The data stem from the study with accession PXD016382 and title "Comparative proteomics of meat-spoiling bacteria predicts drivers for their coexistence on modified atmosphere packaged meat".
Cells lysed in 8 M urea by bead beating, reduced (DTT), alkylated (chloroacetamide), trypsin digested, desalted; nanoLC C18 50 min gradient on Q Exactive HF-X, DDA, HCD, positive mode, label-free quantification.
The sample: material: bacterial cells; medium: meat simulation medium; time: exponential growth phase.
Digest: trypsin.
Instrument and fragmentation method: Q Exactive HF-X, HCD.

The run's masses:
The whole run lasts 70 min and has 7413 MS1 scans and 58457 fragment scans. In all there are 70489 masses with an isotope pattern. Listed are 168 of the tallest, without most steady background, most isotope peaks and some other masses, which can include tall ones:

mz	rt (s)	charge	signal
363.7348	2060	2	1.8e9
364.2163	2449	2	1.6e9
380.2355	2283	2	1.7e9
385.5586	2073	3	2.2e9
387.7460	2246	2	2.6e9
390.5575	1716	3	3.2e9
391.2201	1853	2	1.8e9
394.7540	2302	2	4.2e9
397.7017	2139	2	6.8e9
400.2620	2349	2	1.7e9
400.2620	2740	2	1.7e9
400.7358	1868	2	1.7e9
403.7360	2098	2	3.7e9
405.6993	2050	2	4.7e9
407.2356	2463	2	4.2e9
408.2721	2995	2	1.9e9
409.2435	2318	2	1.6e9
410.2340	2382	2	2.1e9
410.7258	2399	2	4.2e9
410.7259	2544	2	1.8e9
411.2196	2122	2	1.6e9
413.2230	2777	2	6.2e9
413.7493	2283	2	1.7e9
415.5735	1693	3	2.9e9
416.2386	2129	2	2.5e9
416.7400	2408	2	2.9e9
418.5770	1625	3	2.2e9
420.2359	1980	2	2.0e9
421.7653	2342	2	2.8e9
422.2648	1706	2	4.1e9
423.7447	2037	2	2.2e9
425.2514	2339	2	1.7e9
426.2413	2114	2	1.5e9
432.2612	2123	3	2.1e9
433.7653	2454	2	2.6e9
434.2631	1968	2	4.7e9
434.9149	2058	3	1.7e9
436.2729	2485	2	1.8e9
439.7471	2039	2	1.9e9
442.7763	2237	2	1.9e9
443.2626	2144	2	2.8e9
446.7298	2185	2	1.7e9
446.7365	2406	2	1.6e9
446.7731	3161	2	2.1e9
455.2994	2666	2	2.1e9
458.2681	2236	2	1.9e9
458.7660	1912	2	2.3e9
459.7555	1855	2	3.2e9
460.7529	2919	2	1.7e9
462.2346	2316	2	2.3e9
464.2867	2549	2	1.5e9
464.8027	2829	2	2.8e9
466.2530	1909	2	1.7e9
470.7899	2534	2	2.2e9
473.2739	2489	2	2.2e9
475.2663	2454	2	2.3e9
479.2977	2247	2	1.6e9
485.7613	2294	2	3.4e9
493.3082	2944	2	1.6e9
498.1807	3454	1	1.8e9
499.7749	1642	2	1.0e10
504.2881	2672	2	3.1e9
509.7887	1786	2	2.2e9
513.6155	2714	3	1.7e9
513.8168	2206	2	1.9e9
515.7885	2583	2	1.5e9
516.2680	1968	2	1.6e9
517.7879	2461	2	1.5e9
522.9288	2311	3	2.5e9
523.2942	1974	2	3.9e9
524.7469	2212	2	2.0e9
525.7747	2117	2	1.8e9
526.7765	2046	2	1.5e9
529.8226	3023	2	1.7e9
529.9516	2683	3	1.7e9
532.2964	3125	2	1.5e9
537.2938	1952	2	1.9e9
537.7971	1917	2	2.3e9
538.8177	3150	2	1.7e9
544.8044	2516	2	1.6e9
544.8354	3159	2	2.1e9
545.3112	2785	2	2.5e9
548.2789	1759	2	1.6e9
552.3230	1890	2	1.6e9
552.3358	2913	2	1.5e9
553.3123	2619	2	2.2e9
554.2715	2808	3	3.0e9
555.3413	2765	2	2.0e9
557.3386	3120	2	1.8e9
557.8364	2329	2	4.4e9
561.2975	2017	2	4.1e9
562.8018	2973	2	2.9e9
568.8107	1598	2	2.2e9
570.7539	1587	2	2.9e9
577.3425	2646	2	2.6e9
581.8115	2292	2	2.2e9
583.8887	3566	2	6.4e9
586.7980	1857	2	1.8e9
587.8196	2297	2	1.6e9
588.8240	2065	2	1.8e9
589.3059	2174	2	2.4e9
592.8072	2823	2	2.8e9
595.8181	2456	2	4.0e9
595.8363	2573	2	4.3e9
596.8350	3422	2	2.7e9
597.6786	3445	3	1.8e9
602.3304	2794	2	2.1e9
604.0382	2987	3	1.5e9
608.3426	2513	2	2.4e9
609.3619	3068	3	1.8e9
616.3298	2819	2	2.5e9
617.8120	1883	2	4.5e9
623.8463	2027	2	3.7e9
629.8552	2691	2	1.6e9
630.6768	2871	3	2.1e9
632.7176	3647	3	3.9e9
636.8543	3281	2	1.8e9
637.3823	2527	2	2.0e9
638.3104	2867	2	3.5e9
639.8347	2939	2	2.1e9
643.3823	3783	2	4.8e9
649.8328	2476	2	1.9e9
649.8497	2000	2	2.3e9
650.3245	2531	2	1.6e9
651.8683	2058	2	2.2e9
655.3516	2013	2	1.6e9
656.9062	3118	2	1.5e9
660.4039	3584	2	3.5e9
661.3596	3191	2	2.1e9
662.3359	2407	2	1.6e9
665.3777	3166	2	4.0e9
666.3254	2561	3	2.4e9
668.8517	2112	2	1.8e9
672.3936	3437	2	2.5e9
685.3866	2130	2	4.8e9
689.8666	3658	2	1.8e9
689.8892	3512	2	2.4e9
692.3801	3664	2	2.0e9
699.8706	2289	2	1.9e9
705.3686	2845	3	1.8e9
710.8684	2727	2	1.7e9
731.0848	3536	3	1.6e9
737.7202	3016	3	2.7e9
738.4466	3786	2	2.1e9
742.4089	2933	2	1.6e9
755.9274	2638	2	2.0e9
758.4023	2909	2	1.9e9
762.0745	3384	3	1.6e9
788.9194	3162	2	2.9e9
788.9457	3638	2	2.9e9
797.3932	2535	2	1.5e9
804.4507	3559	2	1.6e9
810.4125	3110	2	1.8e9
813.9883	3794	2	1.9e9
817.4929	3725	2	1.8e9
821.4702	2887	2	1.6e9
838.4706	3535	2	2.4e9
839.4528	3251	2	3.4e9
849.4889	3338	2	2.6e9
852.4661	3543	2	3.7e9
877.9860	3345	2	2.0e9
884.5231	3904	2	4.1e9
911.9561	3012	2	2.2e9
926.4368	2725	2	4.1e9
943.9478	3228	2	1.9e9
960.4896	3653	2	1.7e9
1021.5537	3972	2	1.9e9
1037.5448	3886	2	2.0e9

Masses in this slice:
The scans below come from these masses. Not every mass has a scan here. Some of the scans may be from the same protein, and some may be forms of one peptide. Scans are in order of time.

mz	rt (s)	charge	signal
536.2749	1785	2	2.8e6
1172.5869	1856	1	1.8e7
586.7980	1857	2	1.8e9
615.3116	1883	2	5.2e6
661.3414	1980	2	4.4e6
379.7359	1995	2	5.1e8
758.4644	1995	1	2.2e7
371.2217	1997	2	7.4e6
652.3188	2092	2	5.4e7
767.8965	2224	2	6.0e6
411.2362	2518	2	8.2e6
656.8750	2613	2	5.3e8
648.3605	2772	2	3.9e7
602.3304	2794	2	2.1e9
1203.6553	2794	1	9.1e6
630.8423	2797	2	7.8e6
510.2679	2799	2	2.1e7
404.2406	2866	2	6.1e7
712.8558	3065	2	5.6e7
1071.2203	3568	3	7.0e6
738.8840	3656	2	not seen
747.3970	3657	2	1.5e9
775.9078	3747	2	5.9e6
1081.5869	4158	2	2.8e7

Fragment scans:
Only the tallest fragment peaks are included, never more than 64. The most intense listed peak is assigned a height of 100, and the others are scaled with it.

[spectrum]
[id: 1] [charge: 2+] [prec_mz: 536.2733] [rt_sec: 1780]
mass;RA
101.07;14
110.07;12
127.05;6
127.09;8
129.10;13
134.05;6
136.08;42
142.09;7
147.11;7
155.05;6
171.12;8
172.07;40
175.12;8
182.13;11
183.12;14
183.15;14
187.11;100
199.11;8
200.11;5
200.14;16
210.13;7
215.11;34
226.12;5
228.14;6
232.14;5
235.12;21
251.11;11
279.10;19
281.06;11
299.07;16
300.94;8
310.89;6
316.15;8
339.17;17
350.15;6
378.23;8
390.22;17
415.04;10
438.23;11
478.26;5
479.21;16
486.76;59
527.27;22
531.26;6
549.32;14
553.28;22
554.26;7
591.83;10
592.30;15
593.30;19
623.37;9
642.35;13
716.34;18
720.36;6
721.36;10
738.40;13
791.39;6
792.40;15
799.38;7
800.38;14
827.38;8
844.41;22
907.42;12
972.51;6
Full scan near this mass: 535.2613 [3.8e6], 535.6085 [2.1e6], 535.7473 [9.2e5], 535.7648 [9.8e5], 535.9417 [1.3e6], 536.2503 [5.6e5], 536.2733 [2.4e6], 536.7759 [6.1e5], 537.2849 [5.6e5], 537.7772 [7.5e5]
Ions assigned: y1 +R = 175.12 | y2 +G = 232.14 | y4 +GT = 390.22 | y5 +Y = 553.28 | y6 +Y = 716.34 | y7 +Q = 844.41 | b2 +QV = 228.14 | y7-NH3 = 827.38 | b2-H2O = 210.13 | b3-NH3 = 339.17 | a1 = 101.07 | a2 = 200.14 | p-H2O^2 = 527.27 | int. VQYY = 554.26 | Imm-Y = 136.08
Call: QVQYYGTGR (prob. 99%)
Protein: Small ribosomal subunit protein uS9 (rpsI, A0A1D2KUU8)

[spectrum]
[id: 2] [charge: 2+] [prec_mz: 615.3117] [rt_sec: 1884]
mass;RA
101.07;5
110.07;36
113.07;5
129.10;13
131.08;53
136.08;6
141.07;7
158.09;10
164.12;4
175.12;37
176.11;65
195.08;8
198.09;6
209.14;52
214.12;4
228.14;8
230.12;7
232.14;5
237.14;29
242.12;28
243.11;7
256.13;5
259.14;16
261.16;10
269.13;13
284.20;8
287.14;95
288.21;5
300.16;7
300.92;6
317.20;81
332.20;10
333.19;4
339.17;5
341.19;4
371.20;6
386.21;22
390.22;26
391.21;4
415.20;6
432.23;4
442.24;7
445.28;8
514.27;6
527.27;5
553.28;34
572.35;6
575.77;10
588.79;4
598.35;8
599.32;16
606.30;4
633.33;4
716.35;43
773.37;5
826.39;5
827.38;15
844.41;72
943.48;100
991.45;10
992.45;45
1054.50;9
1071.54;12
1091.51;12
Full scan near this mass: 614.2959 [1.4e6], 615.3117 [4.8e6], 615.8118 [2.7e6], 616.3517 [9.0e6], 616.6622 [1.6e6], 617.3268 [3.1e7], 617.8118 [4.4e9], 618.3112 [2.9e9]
Relative to scan 1, this peptide measures about 158.08 Da heavier. Shared peaks include scan 1's y1, y2, y4, y5, y6 and y7. Shifted by that mass: that scan's b2 to 386.21 (b3 here).
Ions assigned: y1 +R = 175.12 | y2 +G = 232.14 | y3 +T = 333.19 | y4 +G = 390.22 | y5 +Y = 553.28 | y6 +Y = 716.35 | y7 +Q = 844.41 | y8 +V = 943.48 | y9 +Q = 1071.54 | b2 +[Carbamidomethyl]-TQ = 287.14 | b3 +V = 386.21 | b4 +Q = 514.27 | y1-NH3 = 158.09 | y7-H2O = 826.39 | y7-NH3 = 827.38 | y9-NH3 = 1054.50 | y9-H2O^2 = 527.27 | b2-H2O = 269.13 | a1 = 131.08 | a2 = 259.14 | int. QV = 228.14 | Imm-Q = 101.07 | Imm-Y = 136.08
Call: [Carbamidomethyl]-TQVQYYGTGR (prob. 90%)
Protein: Small ribosomal subunit protein uS9 (rpsI, A0A1D2KUU8)

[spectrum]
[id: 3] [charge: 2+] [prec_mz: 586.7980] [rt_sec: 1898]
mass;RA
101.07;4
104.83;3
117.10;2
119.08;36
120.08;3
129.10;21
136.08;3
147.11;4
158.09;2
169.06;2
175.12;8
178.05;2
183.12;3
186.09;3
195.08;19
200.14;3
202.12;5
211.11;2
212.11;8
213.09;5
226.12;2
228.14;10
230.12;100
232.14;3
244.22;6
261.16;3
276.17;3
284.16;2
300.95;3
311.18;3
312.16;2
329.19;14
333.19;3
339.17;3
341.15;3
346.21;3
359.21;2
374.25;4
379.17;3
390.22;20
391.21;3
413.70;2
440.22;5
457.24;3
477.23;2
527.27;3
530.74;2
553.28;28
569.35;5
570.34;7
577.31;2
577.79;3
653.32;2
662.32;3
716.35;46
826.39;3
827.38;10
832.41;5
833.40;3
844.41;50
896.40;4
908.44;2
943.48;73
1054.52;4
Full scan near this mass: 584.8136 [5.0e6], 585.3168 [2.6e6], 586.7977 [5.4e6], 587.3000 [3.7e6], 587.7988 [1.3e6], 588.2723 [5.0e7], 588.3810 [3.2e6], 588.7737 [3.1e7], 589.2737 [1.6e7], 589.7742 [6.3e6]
Relative to scan 2, this peptide measures about 57.03 Da lighter. The peaks in common include that scan's y1, y2, y3, y4, y5, y6, y7 and y8. Shifted by that mass: scan 2's b2 to 230.12, b3 to 329.19, b4 to 457.24.
Ions assigned: y1 +R = 175.12 | y2 +G = 232.14 | y3 +T = 333.19 | y4 +G = 390.22 | y5 +Y = 553.28 | y6 +Y = 716.35 | y7 +Q = 844.41 | y8 +V = 943.48 | b2 +TQ = 230.12 | b3 +V = 329.19 | b4 +Q = 457.24 | y1-NH3 = 158.09 | y7-H2O = 826.39 | y7-NH3 = 827.38 | y7-H2O^2 = 413.70 | y9-H2O^2 = 527.27 | b2-H2O = 212.11 | b2-NH3 = 213.09 | b3-H2O = 311.18 | b3-NH3 = 312.16 | b4-NH3 = 440.22 | a2 = 202.12 | p-H2O^2 = 577.79 | int. QV-CO = 200.14 | int. QV = 228.14 | int. YGTG = 379.17 | Imm-Q = 101.07 | Imm-Y = 136.08
Call: TQVQYYGTGR (prob. 99%)
Protein: Small ribosomal subunit protein uS9 (rpsI, A0A1D2KUU8)

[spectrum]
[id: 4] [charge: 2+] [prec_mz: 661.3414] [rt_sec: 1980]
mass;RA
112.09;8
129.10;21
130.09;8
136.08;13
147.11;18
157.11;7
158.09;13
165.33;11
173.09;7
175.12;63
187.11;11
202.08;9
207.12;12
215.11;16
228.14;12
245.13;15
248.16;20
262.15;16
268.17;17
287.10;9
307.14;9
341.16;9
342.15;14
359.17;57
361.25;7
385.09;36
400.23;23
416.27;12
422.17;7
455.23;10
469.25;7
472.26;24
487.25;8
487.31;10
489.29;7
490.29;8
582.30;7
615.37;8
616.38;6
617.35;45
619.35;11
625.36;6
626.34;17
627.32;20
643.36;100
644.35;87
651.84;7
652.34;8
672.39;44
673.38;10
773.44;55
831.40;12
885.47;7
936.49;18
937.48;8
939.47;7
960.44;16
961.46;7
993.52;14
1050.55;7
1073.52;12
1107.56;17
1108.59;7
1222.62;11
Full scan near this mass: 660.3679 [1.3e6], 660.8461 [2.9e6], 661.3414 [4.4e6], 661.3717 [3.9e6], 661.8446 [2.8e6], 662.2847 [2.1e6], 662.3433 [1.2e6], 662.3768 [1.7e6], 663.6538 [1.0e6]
Ions assigned: y1 +R = 175.12 | y4 +GAI = 416.27 | y5 +A = 487.31 | y6 +Q = 615.37 | y7 +G = 672.39 | y8 +T = 773.44 | y9 +Y = 936.49 | y10 +G = 993.52 | y11 +G = 1050.55 | y12 +G = 1107.56 | b2 +VD = 215.11 | y1-H2O = 157.11 | y1-NH3 = 158.09 | a2 = 187.11 | p-H2O^2 = 652.34 | int. DGGG = 287.10 | Imm-R-NH3 = 112.09 | Imm-Y = 136.08
Call: VDGGGYTGQAGAIR (prob. 99%)
Protein: Small ribosomal subunit protein uS9 (rpsI, A0A1D2KUU8)

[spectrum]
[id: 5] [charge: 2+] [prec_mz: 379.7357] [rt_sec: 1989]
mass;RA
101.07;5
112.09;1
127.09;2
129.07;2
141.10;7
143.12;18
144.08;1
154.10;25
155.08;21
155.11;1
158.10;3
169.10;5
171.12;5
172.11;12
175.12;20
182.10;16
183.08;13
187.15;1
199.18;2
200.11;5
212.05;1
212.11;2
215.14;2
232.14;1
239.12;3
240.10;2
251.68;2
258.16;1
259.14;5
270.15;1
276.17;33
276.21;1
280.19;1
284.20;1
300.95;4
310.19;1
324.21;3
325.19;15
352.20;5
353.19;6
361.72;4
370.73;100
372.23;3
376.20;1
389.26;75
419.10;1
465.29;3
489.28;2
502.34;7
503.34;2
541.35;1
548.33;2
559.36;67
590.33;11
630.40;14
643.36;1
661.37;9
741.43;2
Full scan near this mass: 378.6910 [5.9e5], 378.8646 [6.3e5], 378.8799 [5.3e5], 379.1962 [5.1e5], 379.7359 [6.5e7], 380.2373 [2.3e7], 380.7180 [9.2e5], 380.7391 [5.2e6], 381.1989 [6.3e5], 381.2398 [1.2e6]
Ions assigned: y1 +R = 175.12 | y2 +T = 276.17 | y3 +L = 389.26 | y4 +L = 502.34 | y4^2 = 251.68 | y5 +G = 559.36 | y5^2 = 280.19 | y6 +A = 630.40 | b2 +QA = 200.11 | y1-NH3 = 158.10 | y2-H2O = 258.16 | y2-NH3 = 259.14 | y3-NH3 = 372.23 | y5-H2O = 541.35 | b2-H2O = 182.10 | b2-NH3 = 183.08 | b3-H2O = 239.12 | b3-NH3 = 240.10 | b4-H2O = 352.20 | b4-NH3 = 353.19 | b5-H2O = 465.29 | a1 = 101.07 | a2 = 172.11 | p-H2O^2 = 370.73 | int. AG = 129.07 | int. GL-CO = 143.12 | int. GL = 171.12 | int. LT-CO = 187.15 | int. LT = 215.14 | int. GLL = 284.20 | Imm-R-NH3 = 112.09
Call: QAGLLTR (prob. 99%)
Protein: Small ribosomal subunit protein uS9 (rpsI, A0A1D2KUU8)

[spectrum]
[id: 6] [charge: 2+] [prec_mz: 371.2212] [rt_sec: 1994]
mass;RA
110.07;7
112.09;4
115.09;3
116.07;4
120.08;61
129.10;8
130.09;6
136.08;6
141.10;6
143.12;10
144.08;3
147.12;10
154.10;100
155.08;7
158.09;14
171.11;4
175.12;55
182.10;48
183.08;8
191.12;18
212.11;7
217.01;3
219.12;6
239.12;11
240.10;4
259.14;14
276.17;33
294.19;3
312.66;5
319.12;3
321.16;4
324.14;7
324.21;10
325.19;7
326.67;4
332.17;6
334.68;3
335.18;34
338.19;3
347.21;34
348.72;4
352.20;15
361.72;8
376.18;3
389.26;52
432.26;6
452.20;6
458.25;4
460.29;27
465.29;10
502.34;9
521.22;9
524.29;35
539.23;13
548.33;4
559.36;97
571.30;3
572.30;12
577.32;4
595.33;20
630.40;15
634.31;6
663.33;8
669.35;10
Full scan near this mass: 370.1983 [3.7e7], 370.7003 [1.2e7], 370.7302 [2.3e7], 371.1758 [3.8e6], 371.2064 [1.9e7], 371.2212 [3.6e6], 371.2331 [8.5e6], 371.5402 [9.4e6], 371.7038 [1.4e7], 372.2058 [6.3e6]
Relative to scan 5, the neutral mass is about 17.03 Da lighter. Shared peaks include scan 5's y1, y2, y3, y4, y5 and y6. Moved by the same mass: scan 5's b2 to 183.08.
Ions assigned: y1 +R = 175.12 | y2 +T = 276.17 | y3 +L = 389.26 | y4 +L = 502.34 | y5 +G = 559.36 | y6 +A = 630.40 | b2 +[Gln->pyro-Glu]-QA = 183.08 | b3 +G = 240.10 | y1-NH3 = 158.09 | y2-NH3 = 259.14 | b4-H2O = 335.18 | a2 = 155.08 | a3 = 212.11 | Imm-R-NH3 = 112.09
Call: [Gln->pyro-Glu]-QAGLLTR (prob. 99%)
Protein: Small ribosomal subunit protein uS9 (rpsI, A0A1D2KUU8)

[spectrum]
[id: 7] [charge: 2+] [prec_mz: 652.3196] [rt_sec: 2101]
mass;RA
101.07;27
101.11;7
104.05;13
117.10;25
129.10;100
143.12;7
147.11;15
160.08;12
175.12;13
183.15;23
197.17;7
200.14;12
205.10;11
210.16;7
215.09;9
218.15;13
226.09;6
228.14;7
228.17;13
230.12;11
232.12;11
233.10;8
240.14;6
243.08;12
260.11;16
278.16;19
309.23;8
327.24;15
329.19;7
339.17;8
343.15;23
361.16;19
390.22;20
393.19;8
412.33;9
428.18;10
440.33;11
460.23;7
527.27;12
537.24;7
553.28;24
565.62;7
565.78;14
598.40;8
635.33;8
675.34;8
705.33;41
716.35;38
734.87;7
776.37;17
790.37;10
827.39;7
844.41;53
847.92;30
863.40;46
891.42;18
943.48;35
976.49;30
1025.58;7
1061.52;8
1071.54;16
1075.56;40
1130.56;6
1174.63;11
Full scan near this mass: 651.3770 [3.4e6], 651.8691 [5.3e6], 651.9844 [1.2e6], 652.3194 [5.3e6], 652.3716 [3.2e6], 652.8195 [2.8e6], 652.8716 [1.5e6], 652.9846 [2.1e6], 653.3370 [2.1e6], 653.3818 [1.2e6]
Relative to scan 2, the neutral mass is about 74.02 Da heavier. Shared peaks include that scan's y1, y4, y5, y6, y7, y8 and y9. Shifted by that mass: that scan's b2 to 361.16 (b3 here), b3 to 460.23 (b4 here).
Ions assigned: y1 +R = 175.12 | y4 +GTG = 390.22 | y5 +Y = 553.28 | y6 +Y = 716.35 | y7 +Q = 844.41 | y8 +V = 943.48 | y9 +Q = 1071.54 | b2 +MT = 233.10 | b3 +Q = 361.16 | b4 +V = 460.23 | y7-NH3 = 827.39 | y9-H2O^2 = 527.27 | b2-H2O = 215.09 | b3-H2O = 343.15 | a2 = 205.10 | int. TQV = 329.19 | Imm-Q = 101.07 | Imm-M = 104.05
Call: MTQVQYYGTGR (prob. 99%)
Protein: Small ribosomal subunit protein uS9 (rpsI, A0A1D2KUU8)
Likely interfering peptide: KVVISAPASGDMK, charge 2, m/z 651.87; its peaks: y1 = 147.11 | b2 = 228.17 | y2 = 278.16 | b3 = 327.24 | b4 = 440.33 | y5 = 537.24 | b6 = 598.40 | y7 = 705.33 | y8 = 776.37 | y9 = 863.40 | y10 = 976.49 | b11 = 1025.58 | y11 = 1075.56 | y12 = 1174.63

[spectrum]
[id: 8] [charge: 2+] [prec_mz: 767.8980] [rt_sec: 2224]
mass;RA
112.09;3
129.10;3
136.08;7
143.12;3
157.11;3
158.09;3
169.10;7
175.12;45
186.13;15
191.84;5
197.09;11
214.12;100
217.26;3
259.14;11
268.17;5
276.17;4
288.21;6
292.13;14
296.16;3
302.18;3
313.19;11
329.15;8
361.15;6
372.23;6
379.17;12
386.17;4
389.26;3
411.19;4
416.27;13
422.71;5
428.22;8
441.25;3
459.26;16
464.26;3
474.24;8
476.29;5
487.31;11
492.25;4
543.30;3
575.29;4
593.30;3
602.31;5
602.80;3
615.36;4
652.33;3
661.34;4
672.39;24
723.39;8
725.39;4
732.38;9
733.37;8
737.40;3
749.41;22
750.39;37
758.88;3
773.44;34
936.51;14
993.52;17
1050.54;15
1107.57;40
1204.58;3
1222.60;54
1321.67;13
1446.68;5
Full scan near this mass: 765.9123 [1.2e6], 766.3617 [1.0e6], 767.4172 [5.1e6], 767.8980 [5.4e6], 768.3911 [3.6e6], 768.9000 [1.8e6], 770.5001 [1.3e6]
Compared with scan 4, the neutral mass is about 213.11 Da heavier. Shared peaks include scan 4's y5, y6, y7, y8, y9, y10, y11 and y12. Shifted by that mass: that scan's b2 to 428.22 (b4 here).
Ions assigned: y1 +R = 175.12 | y2 +I = 288.21 | y4 +GA = 416.27 | y5 +A = 487.31 | y6 +Q = 615.36 | y7 +G = 672.39 | y8 +T = 773.44 | y9 +Y = 936.51 | y10 +G = 993.52 | y11 +G = 1050.54 | y12 +G = 1107.57 | y13 +D = 1222.60 | y14 +V = 1321.67 | y14^2 = 661.34 | b2 +VN = 214.12 | b3 +V = 313.19 | b4 +D = 428.22 | y1-H2O = 157.11 | y1-NH3 = 158.09 | y13-H2O = 1204.58 | y13-H2O^2 = 602.80 | y14-H2O^2 = 652.33 | b2-NH3 = 197.09 | b3-NH3 = 296.16 | b4-NH3 = 411.19 | a2 = 186.13 | int. NVD = 329.15 | int. GGYT = 379.17 | int. NVDG = 386.17 | Imm-R-NH3 = 112.09 | Imm-Y = 136.08
Call: VNVDGGGYTGQAGAIR (prob. 99%)
Protein: Small ribosomal subunit protein uS9 (rpsI, A0A1D2KUU8)

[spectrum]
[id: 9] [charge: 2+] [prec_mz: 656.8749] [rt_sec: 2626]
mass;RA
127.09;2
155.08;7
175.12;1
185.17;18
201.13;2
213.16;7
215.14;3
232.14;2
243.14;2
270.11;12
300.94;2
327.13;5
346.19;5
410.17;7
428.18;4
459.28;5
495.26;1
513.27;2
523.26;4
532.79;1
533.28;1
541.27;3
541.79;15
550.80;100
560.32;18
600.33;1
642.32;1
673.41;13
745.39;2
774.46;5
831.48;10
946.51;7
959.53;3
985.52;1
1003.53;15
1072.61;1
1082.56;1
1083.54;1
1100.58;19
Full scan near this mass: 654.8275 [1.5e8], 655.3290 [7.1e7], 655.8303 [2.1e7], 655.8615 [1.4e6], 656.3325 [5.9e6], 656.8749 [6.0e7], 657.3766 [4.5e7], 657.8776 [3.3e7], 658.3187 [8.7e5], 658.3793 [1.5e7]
Ions assigned: y1 +R = 175.12 | y2 +G = 232.14 | y3 +N = 346.19 | y4 +I = 459.28 | y5 +T = 560.32 | y6 +I = 673.41 | y7 +T = 774.46 | y8 +G = 831.48 | y9 +D = 946.51 | y10 +G = 1003.53 | y11 +P = 1100.58 | y11^2 = 550.80 | y12^2 +V = 600.33 | b2 +LV = 213.16 | y10-H2O = 985.52 | y11-H2O^2 = 541.79 | a2 = 185.17 | int. PG-CO = 127.09 | int. PG = 155.08 | int. TI = 215.14 | int. PGD = 270.11 | int. PGDG = 327.13 | int. PGDGT = 428.18 | int. PGDGTI = 541.27
Call: LVPGDGTITINGR (prob. 99%)
Protein: Small ribosomal subunit protein uS9 (rpsI, A0A1D2KUU8)

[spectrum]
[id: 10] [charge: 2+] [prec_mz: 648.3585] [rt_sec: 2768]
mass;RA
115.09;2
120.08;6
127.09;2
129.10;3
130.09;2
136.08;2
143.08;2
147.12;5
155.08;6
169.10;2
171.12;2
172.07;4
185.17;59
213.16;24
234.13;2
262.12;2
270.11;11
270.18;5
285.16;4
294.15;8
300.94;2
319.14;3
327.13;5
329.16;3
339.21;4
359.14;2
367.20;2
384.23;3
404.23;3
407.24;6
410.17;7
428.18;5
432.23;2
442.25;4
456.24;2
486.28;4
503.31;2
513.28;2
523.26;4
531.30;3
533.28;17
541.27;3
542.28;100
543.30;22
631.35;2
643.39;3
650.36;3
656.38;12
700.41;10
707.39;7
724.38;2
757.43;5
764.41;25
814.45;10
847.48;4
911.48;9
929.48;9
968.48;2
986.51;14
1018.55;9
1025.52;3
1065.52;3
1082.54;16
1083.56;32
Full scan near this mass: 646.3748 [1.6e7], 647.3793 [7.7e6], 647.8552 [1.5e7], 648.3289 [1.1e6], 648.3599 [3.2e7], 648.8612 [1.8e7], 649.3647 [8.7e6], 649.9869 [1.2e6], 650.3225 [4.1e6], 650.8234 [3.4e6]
Ions assigned: y1 +K = 147.12 | y2 +M[Oxidation] = 294.15 | y3 +L = 407.24 | y6 +GSV = 650.36 | y7 +G = 707.39 | y8 +G = 764.41 | y9 +F = 911.48 | y9^2 = 456.24 | y10 +N = 1025.52 | y11 +G = 1082.54 | b2 +VL = 213.16 | b3 +G = 270.18 | b4 +N = 384.23 | b5 +F = 531.30 | y1-H2O = 129.10 | y1-NH3 = 130.09 | y8-CH4SO = 700.41 | y9-CH4SO = 847.48 | y11-CH4SO = 1018.55 | y11-NH3 = 1065.52 | b4-NH3 = 367.20 | a2 = 185.17 | a5 = 503.31 | int. GGG = 172.07 | int. FGG = 262.12 | int. LGN = 285.16 | int. GNF = 319.14 | int. LGNF = 432.23 | Imm-F = 120.08 | y11+i = 1083.56
Call: VLGNFGGGSVLM[Oxidation]K isolated at M+1 (prob. 90%)
Protein: Small ribosomal subunit protein uS5 (rpsE, A0A1D2L5F4)

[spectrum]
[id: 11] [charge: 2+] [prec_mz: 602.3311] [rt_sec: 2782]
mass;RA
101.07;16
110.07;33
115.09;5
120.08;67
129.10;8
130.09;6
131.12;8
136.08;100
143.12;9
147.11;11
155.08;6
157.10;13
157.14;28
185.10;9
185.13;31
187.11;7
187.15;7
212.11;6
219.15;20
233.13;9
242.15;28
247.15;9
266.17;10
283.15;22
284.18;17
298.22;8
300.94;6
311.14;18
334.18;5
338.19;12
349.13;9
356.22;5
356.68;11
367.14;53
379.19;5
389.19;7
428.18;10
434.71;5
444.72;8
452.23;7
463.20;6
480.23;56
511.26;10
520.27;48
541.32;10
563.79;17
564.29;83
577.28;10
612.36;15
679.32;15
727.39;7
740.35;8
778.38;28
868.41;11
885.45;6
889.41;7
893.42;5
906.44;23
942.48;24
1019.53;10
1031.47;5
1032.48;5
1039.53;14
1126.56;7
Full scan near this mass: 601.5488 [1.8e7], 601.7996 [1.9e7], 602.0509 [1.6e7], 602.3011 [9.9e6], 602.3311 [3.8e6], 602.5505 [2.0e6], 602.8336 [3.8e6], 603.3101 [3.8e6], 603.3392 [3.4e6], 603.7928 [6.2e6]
Ions assigned: y2 +YR = 338.19 | y4 +PE = 564.29 | y5 +D = 679.32 | y6 +V = 778.38 | y7 +Q = 906.44 | y8 +L = 1019.53 | b2 +AL = 185.13 | b3 +L = 298.22 | y7-NH3 = 889.41 | y7-H2O^2 = 444.72 | a2 = 157.14 | Imm-Q = 101.07 | Imm-Y = 136.08
Call: ALLQVDPEYR (prob. 99%)
Protein: Small ribosomal subunit protein uS9 (rpsI, A0A1D2KUU8)

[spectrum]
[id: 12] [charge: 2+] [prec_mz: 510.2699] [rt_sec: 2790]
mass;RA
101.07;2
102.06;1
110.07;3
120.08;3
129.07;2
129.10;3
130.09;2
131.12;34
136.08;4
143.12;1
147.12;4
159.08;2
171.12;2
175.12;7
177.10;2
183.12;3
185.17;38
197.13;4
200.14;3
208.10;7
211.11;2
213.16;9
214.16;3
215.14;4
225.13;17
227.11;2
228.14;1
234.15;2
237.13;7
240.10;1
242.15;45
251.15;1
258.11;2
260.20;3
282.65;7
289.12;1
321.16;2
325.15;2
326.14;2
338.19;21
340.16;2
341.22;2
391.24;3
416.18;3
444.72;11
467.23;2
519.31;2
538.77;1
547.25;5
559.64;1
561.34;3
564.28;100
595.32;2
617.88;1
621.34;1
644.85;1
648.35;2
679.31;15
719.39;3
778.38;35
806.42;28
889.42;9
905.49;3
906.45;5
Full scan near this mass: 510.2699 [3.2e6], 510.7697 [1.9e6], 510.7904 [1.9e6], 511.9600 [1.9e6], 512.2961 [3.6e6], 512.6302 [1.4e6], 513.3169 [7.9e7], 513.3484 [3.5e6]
Compared with scan 11, this peptide measures about 184.12 Da lighter. The peaks in common include that scan's y2, y4, y5, y6 and y7.
Ions assigned: y1 +R = 175.12 | y2 +Y = 338.19 | y3 +E = 467.23 | y4 +P = 564.28 | y4^2 = 282.65 | y5 +D = 679.31 | y5^2 = 340.16 | y6 +V = 778.38 | y7 +Q = 906.45 | b2 +LQ = 242.15 | b3 +V = 341.22 | y2-NH3 = 321.16 | y7-NH3 = 889.42 | y7-H2O^2 = 444.72 | b2-NH3 = 225.13 | a2 = 214.16 | int. QV-CO = 200.14 | int. PE = 227.11 | int. QV = 228.14 | Imm-Q = 101.07 | Imm-E = 102.06 | Imm-Y = 136.08
Call: LQVDPEYR (prob. 99%)
Protein: Small ribosomal subunit protein uS9 (rpsI, A0A1D2KUU8)

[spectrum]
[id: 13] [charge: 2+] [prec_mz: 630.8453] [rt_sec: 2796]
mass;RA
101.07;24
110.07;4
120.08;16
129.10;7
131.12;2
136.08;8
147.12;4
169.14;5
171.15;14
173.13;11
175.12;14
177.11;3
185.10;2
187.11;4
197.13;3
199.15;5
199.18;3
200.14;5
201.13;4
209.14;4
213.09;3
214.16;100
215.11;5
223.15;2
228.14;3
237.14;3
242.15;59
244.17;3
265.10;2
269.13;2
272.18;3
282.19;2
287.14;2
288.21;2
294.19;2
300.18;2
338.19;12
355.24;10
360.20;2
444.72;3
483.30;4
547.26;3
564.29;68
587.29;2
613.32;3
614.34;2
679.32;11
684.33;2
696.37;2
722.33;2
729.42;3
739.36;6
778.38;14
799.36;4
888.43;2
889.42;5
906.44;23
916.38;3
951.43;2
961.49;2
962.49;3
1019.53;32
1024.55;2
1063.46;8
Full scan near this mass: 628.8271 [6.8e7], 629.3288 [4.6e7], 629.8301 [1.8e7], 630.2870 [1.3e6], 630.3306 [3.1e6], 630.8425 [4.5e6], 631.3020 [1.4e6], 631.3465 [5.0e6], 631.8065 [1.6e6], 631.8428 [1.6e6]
Relative to scan 11, the neutral mass is about 57.03 Da heavier. Recurring here: scan 11's y2, y4, y5, y6, y7 and y8. Moved by the same mass: that scan's b2 to 242.15, b3 to 355.24.
Ions assigned: y1 +R = 175.12 | y2 +Y = 338.19 | y4 +PE = 564.29 | y5 +D = 679.32 | y6 +V = 778.38 | y7 +Q = 906.44 | y8 +L = 1019.53 | b2 +[Carbamidomethyl]-AL = 242.15 | b3 +L = 355.24 | b4 +Q = 483.30 | y4-NH3 = 547.26 | y7-H2O = 888.43 | y7-NH3 = 889.42 | y7-H2O^2 = 444.72 | a1 = 101.07 | a2 = 214.16 | int. DP-CO = 185.10 | int. VD-CO = 187.11 | int. QV-CO = 200.14 | int. DP = 213.09 | int. VD = 215.11 | int. QV = 228.14 | Imm-Y = 136.08
Call: [Carbamidomethyl]-ALLQVDPEYR (prob. 70%)
Protein: Small ribosomal subunit protein uS9 (rpsI, A0A1D2KUU8), if the peptide is right

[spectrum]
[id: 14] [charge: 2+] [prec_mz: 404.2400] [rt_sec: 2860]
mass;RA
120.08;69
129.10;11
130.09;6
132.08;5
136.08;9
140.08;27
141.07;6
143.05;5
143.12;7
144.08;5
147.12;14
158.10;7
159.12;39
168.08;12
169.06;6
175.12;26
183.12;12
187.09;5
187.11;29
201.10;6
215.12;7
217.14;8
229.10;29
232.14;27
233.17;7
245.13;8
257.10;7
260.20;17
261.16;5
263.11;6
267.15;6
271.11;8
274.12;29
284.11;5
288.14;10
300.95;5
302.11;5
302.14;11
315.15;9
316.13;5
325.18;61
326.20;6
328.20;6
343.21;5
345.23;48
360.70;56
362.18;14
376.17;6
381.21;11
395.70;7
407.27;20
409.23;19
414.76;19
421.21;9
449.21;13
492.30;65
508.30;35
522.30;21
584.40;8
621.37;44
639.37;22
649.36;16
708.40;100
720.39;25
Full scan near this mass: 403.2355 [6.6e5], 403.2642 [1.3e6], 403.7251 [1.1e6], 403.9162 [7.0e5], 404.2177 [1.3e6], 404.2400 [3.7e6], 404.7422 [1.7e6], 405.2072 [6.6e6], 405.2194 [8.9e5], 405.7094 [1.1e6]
Ions assigned: y1 +K = 147.12 | y2 +L = 260.20 | y3 +F = 407.27 | y4 +D = 522.30 | y5 +V = 621.37 | y6 +S = 708.40 | b2 +VS = 187.11 | y1-H2O = 129.10 | y1-NH3 = 130.09 | a2 = 159.12 | int. SVD = 302.14 | int. VDF = 362.18 | int. SVDF = 449.21 | Imm-F = 120.08
Call: VSVDFLK (prob. 95%)
Protein: NH(3)-dependent NAD(+) synthetase (nadE, A0A1D2LV42)

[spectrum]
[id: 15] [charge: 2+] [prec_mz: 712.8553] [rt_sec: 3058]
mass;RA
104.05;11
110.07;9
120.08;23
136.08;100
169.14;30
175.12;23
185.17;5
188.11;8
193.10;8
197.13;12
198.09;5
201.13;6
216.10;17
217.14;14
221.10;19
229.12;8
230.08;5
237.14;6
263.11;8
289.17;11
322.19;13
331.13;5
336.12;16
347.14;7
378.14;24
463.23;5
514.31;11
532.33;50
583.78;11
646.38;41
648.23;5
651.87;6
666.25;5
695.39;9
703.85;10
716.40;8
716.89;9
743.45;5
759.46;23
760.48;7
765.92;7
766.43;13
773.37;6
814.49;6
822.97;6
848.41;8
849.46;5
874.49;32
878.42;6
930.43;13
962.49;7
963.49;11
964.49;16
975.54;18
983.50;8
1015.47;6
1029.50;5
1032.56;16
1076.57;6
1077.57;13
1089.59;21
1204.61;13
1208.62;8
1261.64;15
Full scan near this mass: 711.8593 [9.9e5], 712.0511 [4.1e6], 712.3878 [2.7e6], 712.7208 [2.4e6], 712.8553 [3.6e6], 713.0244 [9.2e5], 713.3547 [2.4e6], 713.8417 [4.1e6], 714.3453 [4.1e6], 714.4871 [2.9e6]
Ions assigned: y1 +R = 175.12 | y2 +F = 322.19 | y4 +PL = 532.33 | y5 +N = 646.38 | y6 +I = 759.46 | y7 +D = 874.49 | y8 +T = 975.54 | y9 +G = 1032.56 | y10 +G = 1089.59 | y11 +D = 1204.61 | y12 +G = 1261.64 | b2 +YG = 221.10 | b3 +D = 336.12 | b7 = 666.25 | b7-H2O = 648.23 | a2 = 193.10 | p-H2O^2 = 703.85 | int. GGT-H2O = 198.09 | int. DI-CO = 201.13 | int. GGT = 216.10 | int. DI = 229.12 | int. GDG = 230.08 | int. DGGT = 331.13 | Imm-F = 120.08 | Imm-Y = 136.08
Call: YGDGGTDINPLFR (prob. 99%)
Protein: NH(3)-dependent NAD(+) synthetase (nadE, A0A1D2LV42)

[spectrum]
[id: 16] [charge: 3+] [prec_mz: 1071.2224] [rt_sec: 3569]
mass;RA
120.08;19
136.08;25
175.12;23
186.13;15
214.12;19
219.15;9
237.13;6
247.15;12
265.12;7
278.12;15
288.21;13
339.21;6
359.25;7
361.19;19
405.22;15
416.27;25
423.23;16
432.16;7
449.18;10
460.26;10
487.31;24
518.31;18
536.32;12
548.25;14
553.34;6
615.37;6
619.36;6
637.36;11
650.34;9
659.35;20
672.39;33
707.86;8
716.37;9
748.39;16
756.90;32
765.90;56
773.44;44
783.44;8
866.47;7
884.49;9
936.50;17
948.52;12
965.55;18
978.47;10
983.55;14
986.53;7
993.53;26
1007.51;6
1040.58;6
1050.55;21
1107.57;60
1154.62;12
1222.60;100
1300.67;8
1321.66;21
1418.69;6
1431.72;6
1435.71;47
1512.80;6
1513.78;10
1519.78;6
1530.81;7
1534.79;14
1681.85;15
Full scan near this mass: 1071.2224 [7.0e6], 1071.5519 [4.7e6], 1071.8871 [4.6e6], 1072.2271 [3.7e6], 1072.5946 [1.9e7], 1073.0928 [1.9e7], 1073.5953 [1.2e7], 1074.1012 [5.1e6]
Relative to scan 8, this peptide measures about 1676.86 Da heavier. Shared peaks include that scan's y7, y8, y9, y10, y11, y12, y13 and y14.
Ions assigned: y1 +R = 175.12 | y2 +I = 288.21 | y3 +A = 359.25 | y4 +G = 416.27 | y5 +A = 487.31 | y6 +Q = 615.37 | y7 +G = 672.39 | y8 +T = 773.44 | y9 +Y = 936.50 | y10 +G = 993.53 | y11 +G = 1050.55 | y12 +G = 1107.57 | y13 +D = 1222.60 | y14 +V = 1321.66 | y15 +N = 1435.71 | y16 +V = 1534.79 | y17 +F = 1681.85 | b3 +QPL = 339.21 | b5 +TL = 553.34 | b7 +TE = 783.44 | b8 +T = 884.49 | b9 +V = 983.55 | b10 +G = 1040.58 | b11 +N = 1154.62 | b13 +YN = 1431.72 | b14 +V = 1530.81 | y15-NH3 = 1418.69 | b4-NH3 = 423.23 | b5-NH3 = 536.32 | b6-NH3 = 637.36 | b8-H2O = 866.47 | b9-H2O = 965.55 | b12-NH3 = 1300.67 | b14-H2O = 1512.80 | b14-NH3 = 1513.78 | int. NV-CO = 186.13 | int. NV = 214.12 | int. VF-CO = 219.15 | int. YT-CO = 237.13 | int. VF = 247.15 | int. YT = 265.12 | int. NY = 278.12 | int. NVF = 361.19 | int. GNYN = 449.18 | int. NVFV = 460.26 | Imm-F = 120.08 | Imm-Y = 136.08
Call: QPLTLTETVGNYNVFVNVDGGGYTGQAGAIR (prob. 99%)
Protein: Small ribosomal subunit protein uS9 (rpsI, A0A1D2KUU8)

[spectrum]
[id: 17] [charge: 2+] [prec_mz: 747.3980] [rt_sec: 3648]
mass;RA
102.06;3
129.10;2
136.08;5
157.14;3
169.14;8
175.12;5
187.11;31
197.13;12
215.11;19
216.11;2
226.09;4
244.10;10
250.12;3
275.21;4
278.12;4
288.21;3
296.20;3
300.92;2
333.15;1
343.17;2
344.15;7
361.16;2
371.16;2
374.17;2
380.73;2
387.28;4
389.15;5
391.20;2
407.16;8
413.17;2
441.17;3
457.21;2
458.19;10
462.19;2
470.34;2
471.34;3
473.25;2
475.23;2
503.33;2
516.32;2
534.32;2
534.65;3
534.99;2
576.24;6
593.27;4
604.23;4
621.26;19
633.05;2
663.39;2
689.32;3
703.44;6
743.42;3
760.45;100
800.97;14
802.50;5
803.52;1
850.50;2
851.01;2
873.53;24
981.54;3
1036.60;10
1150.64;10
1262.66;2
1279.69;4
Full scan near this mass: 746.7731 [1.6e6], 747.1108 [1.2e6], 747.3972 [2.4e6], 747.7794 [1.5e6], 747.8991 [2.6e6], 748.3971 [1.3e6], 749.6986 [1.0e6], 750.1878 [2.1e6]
Ions assigned: y1 +R = 175.12 | y2 +L = 288.21 | y3 +V = 387.28 | y4 +E = 516.32 | y5 +F = 663.39 | y6 +P = 760.45 | y6^2 = 380.73 | y7 +I = 873.53 | y8 +Y = 1036.60 | y9 +N = 1150.64 | y10 +E = 1279.69 | b2 +DV = 215.11 | b3 +E = 344.15 | b4 +N = 458.19 | b5 +Y = 621.26 | y6-NH3 = 743.42 | y10-NH3 = 1262.66 | b4-NH3 = 441.17 | b5-NH3 = 604.23 | a2 = 187.11 | a5 = 593.27 | int. EN-H2O = 226.09 | int. EN = 244.10 | int. NY-CO = 250.12 | int. NY = 278.12 | int. VEN = 343.17 | int. ENY-H2O = 389.15 | int. NYI = 391.20 | int. ENY = 407.16 | int. PFEV = 473.25 | Imm-E = 102.06 | Imm-Y = 136.08
Call: DVENYIPFEVLR (prob. 99%)
Protein: Small ribosomal subunit protein uS9 (rpsI, A0A1D2KUU8)

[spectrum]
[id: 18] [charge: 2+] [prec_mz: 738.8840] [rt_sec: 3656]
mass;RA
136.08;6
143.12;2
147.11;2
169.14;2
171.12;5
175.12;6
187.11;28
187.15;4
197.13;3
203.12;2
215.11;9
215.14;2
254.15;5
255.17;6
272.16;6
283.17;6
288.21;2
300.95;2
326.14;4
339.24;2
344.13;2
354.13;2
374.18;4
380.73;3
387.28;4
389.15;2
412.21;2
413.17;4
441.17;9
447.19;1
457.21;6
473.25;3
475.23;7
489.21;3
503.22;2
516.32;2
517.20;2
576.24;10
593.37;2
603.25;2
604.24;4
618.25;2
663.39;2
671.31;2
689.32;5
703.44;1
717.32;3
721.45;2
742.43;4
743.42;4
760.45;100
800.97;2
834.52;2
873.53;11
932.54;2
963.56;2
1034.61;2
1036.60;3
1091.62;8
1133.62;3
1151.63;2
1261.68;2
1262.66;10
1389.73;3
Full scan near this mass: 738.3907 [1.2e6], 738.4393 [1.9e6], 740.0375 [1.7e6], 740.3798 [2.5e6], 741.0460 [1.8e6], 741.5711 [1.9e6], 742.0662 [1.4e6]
Against scan 17, this peptide measures about 17.03 Da lighter. Recurring here: that scan's y2, y3, y4, y5, y6, y6^2, y7 and y8. Moved by the same mass: scan 17's b4 to 441.17, b5 to 604.24, y9 to 1133.62, y10 to 1262.66.
Ions assigned: y1 +R = 175.12 | y2 +L = 288.21 | y3 +V = 387.28 | y4 +E = 516.32 | y5 +F = 663.39 | y6 +P = 760.45 | y6^2 = 380.73 | y7 +I = 873.53 | y8 +Y = 1036.60 | y9 +N[Ammonia-loss] = 1133.62 | y10 +E = 1262.66 | b2 +DV = 215.11 | b4 +EN[Ammonia-loss] = 441.17 | b5 +Y = 604.24 | b6 +I = 717.32 | y6-H2O = 742.43 | y6-NH3 = 743.42 | b3-H2O = 326.14 | a2 = 187.11 | a4 = 413.17 | a5 = 576.24 | a6 = 689.32 | int. N[Ammonia-loss]YI = 374.18 | int. PFEV = 473.25 | int. VEN[Ammonia-loss]Y = 489.21 | int. EN[Ammonia-loss]YI = 503.22 | Imm-Y = 136.08
Call: DVEN[Ammonia-loss]YIPFEVLR (prob. 75%)
Protein: Small ribosomal subunit protein uS9 (rpsI, A0A1D2KUU8), if the peptide is right

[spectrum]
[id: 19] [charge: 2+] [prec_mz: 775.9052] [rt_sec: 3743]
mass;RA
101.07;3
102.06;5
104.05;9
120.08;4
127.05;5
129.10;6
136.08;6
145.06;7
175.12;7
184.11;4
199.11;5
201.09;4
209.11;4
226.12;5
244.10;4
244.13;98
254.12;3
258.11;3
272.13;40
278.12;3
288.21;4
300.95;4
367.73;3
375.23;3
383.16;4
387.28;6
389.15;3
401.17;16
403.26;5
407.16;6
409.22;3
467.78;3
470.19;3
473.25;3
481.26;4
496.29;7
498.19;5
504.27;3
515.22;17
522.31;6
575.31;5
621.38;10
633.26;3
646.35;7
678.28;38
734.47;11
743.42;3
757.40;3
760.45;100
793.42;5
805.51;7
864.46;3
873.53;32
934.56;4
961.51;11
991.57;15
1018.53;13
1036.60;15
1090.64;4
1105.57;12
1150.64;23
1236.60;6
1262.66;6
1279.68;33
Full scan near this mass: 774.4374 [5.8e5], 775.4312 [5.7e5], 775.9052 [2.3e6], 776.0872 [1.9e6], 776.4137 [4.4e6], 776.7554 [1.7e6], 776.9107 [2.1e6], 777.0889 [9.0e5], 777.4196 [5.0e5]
Compared with scan 17, this peptide measures about 57.01 Da heavier. The peaks in common include scan 17's y1, y2, y3, y6, y7, y8, y9 and y10. Shifted by that mass: that scan's b2 to 272.13, b3 to 401.17, b4 to 515.22, b5 to 678.28.
Ions assigned: y1 +R = 175.12 | y2 +L = 288.21 | y3 +V = 387.28 | y6 +PFE = 760.45 | y7 +I = 873.53 | y8 +Y = 1036.60 | y9 +N = 1150.64 | y10 +E = 1279.68 | b2 +[Carbamidomethyl]-DV = 272.13 | b3 +E = 401.17 | b4 +N = 515.22 | b5 +Y = 678.28 | y6-NH3 = 743.42 | y10-NH3 = 1262.66 | b2-H2O = 254.12 | b3-H2O = 383.16 | b4-NH3 = 498.19 | a1 = 145.06 | a2 = 244.13 | int. EN = 244.10 | int. NY = 278.12 | int. ENY-H2O = 389.15 | int. ENY = 407.16 | int. PFEV = 473.25 | Imm-E = 102.06 | Imm-F = 120.08 | Imm-Y = 136.08
Call: [Carbamidomethyl]-DVENYIPFEVLR (prob. 70%)
Protein: Small ribosomal subunit protein uS9 (rpsI, A0A1D2KUU8), if the peptide is right

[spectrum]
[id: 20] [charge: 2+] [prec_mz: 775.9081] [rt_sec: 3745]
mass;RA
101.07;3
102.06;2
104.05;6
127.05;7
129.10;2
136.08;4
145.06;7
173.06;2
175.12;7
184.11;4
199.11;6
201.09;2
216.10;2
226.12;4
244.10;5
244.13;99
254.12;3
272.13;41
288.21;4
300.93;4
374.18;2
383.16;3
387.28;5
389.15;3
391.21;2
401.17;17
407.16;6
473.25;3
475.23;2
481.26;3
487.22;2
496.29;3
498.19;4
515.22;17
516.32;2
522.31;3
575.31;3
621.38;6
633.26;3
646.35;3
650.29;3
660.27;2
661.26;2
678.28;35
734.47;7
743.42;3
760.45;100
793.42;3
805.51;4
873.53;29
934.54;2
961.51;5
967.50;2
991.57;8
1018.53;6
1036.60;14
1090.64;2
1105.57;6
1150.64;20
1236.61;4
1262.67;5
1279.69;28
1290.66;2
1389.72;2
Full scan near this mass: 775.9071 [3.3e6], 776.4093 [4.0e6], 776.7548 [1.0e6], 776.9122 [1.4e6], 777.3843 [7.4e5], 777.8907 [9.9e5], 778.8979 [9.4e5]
Relative to scan 17, the neutral mass is about 57.02 Da heavier. Recurring here: that scan's y2, y3, y4, y6, y7, y8, y9 and y10. Moved by the same mass: scan 17's b2 to 272.13, b3 to 401.17, b4 to 515.22, b5 to 678.28.
Ions assigned: y1 +R = 175.12 | y2 +L = 288.21 | y3 +V = 387.28 | y4 +E = 516.32 | y6 +PF = 760.45 | y7 +I = 873.53 | y8 +Y = 1036.60 | y9 +N = 1150.64 | y10 +E = 1279.69 | b1 +[Carbamidomethyl]-D = 173.06 | b2 +V = 272.13 | b3 +E = 401.17 | b4 +N = 515.22 | b5 +Y = 678.28 | y6-NH3 = 743.42 | y10-NH3 = 1262.67 | b2-H2O = 254.12 | b3-H2O = 383.16 | b4-NH3 = 498.19 | b5-H2O = 660.27 | b5-NH3 = 661.26 | a1 = 145.06 | a2 = 244.13 | a4 = 487.22 | a5 = 650.29 | int. PFE = 374.18 | int. ENY-H2O = 389.15 | int. ENY = 407.16 | int. PFEV = 473.25 | Imm-E = 102.06 | Imm-Y = 136.08
Call: [Carbamidomethyl]-DVENYIPFEVLR (prob. 85%)
Protein: Small ribosomal subunit protein uS9 (rpsI, A0A1D2KUU8)

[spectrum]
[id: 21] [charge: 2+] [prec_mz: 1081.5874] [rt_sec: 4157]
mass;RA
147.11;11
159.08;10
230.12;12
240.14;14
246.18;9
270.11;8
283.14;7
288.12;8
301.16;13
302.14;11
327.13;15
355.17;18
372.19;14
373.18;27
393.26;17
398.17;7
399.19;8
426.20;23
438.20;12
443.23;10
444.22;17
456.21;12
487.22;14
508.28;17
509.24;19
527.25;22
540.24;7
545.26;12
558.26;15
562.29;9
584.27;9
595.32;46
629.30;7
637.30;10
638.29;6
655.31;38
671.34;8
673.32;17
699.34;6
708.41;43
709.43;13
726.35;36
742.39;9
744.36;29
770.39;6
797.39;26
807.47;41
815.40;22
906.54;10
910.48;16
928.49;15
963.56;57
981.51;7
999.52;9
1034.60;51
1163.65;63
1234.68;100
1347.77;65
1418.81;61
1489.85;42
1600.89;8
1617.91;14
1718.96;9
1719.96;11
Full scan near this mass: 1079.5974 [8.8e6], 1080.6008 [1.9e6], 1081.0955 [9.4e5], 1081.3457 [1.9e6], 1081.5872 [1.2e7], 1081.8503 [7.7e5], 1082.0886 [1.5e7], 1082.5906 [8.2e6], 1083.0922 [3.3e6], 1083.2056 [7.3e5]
Ions assigned: y1 +K = 147.11 | y2 +V = 246.18 | y3 +F = 393.26 | y4 +D = 508.28 | y5 +S = 595.32 | y6 +L = 708.41 | y7 +V = 807.47 | y8 +V = 906.54 | y9 +G = 963.56 | y10 +A = 1034.60 | y11 +E = 1163.65 | y12 +A = 1234.68 | y13 +L = 1347.77 | y14 +A = 1418.81 | y15 +A = 1489.85 | y16 +Q = 1617.91 | y17 +T = 1718.96 | b2 +AS = 159.08 | b4 +VD = 373.18 | b5 +A = 444.22 | b6 +T = 545.26 | b7 +Q = 673.32 | b8 +A = 744.36 | b9 +A = 815.40 | b10 +L = 928.49 | b11 +A = 999.52 | y16-NH3 = 1600.89 | b3-H2O = 240.14 | b4-H2O = 355.17 | b5-H2O = 426.20 | b6-H2O = 527.25 | b7-H2O = 655.31 | b8-H2O = 726.35 | b9-H2O = 797.39 | b10-H2O = 910.48 | b11-H2O = 981.51 | int. TQ = 230.12 | int. DAT-H2O = 270.11 | int. ATQ-H2O = 283.14 | int. DAT = 288.12 | int. ATQ = 301.16 | int. SVD = 302.14 | int. ATQA = 372.19 | y17+i = 1719.96
Call: ASVDATQAALAEAGVVLSDFVK (prob. 99%)
Protein: NH(3)-dependent NAD(+) synthetase (nadE, A0A1D2LV42)

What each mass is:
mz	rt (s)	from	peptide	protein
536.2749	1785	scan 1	QVQYYGTGR	rpsI
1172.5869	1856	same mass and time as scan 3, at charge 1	TQVQYYGTGR	rpsI
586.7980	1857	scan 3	TQVQYYGTGR	rpsI
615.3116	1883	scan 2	[Carbamidomethyl]-TQVQYYGTGR	rpsI
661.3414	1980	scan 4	VDGGGYTGQAGAIR	rpsI
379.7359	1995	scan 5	QAGLLTR	rpsI
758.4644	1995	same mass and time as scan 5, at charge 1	QAGLLTR	rpsI
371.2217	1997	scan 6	[Gln->pyro-Glu]-QAGLLTR	rpsI
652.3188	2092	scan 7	MTQVQYYGTGR	rpsI
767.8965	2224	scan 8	VNVDGGGYTGQAGAIR	rpsI
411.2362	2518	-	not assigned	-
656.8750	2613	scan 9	LVPGDGTITINGR	rpsI
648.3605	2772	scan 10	VLGNFGGGSVLM[Oxidation]K isolated at M+1	rpsE
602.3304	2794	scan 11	ALLQVDPEYR	rpsI
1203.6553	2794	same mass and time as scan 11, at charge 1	ALLQVDPEYR	rpsI
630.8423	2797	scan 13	[Carbamidomethyl]-ALLQVDPEYR (uncertain)	rpsI, if the peptide is right
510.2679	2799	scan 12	LQVDPEYR	rpsI
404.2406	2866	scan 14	VSVDFLK	nadE
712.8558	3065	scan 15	YGDGGTDINPLFR	nadE
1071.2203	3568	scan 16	QPLTLTETVGNYNVFVNVDGGGYTGQAGAIR	rpsI
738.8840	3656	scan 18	DVEN[Ammonia-loss]YIPFEVLR (uncertain)	rpsI, if the peptide is right
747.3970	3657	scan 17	DVENYIPFEVLR	rpsI
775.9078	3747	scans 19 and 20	[Carbamidomethyl]-DVENYIPFEVLR	rpsI
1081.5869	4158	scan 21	ASVDATQAALAEAGVVLSDFVK	nadE

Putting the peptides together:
- Scans 1, 2, 3, 4, 5, 6, 7, 8, 9, 11, 12, 16, 17 and 20: 11 peptides of Small ribosomal subunit protein uS9 (rpsI, A0A1D2KUU8). These scans cover residues 1-11, 21-45, 50-80, 86-95 and 100-106 of its 130 residues. Scans 13, 18 and 19 may belong here too.
- Scans 14, 15 and 21: 3 peptides of NH(3)-dependent NAD(+) synthetase (nadE, A0A1D2LV42). These scans cover residues 25-31, 112-133 and 173-185 of its 274 residues.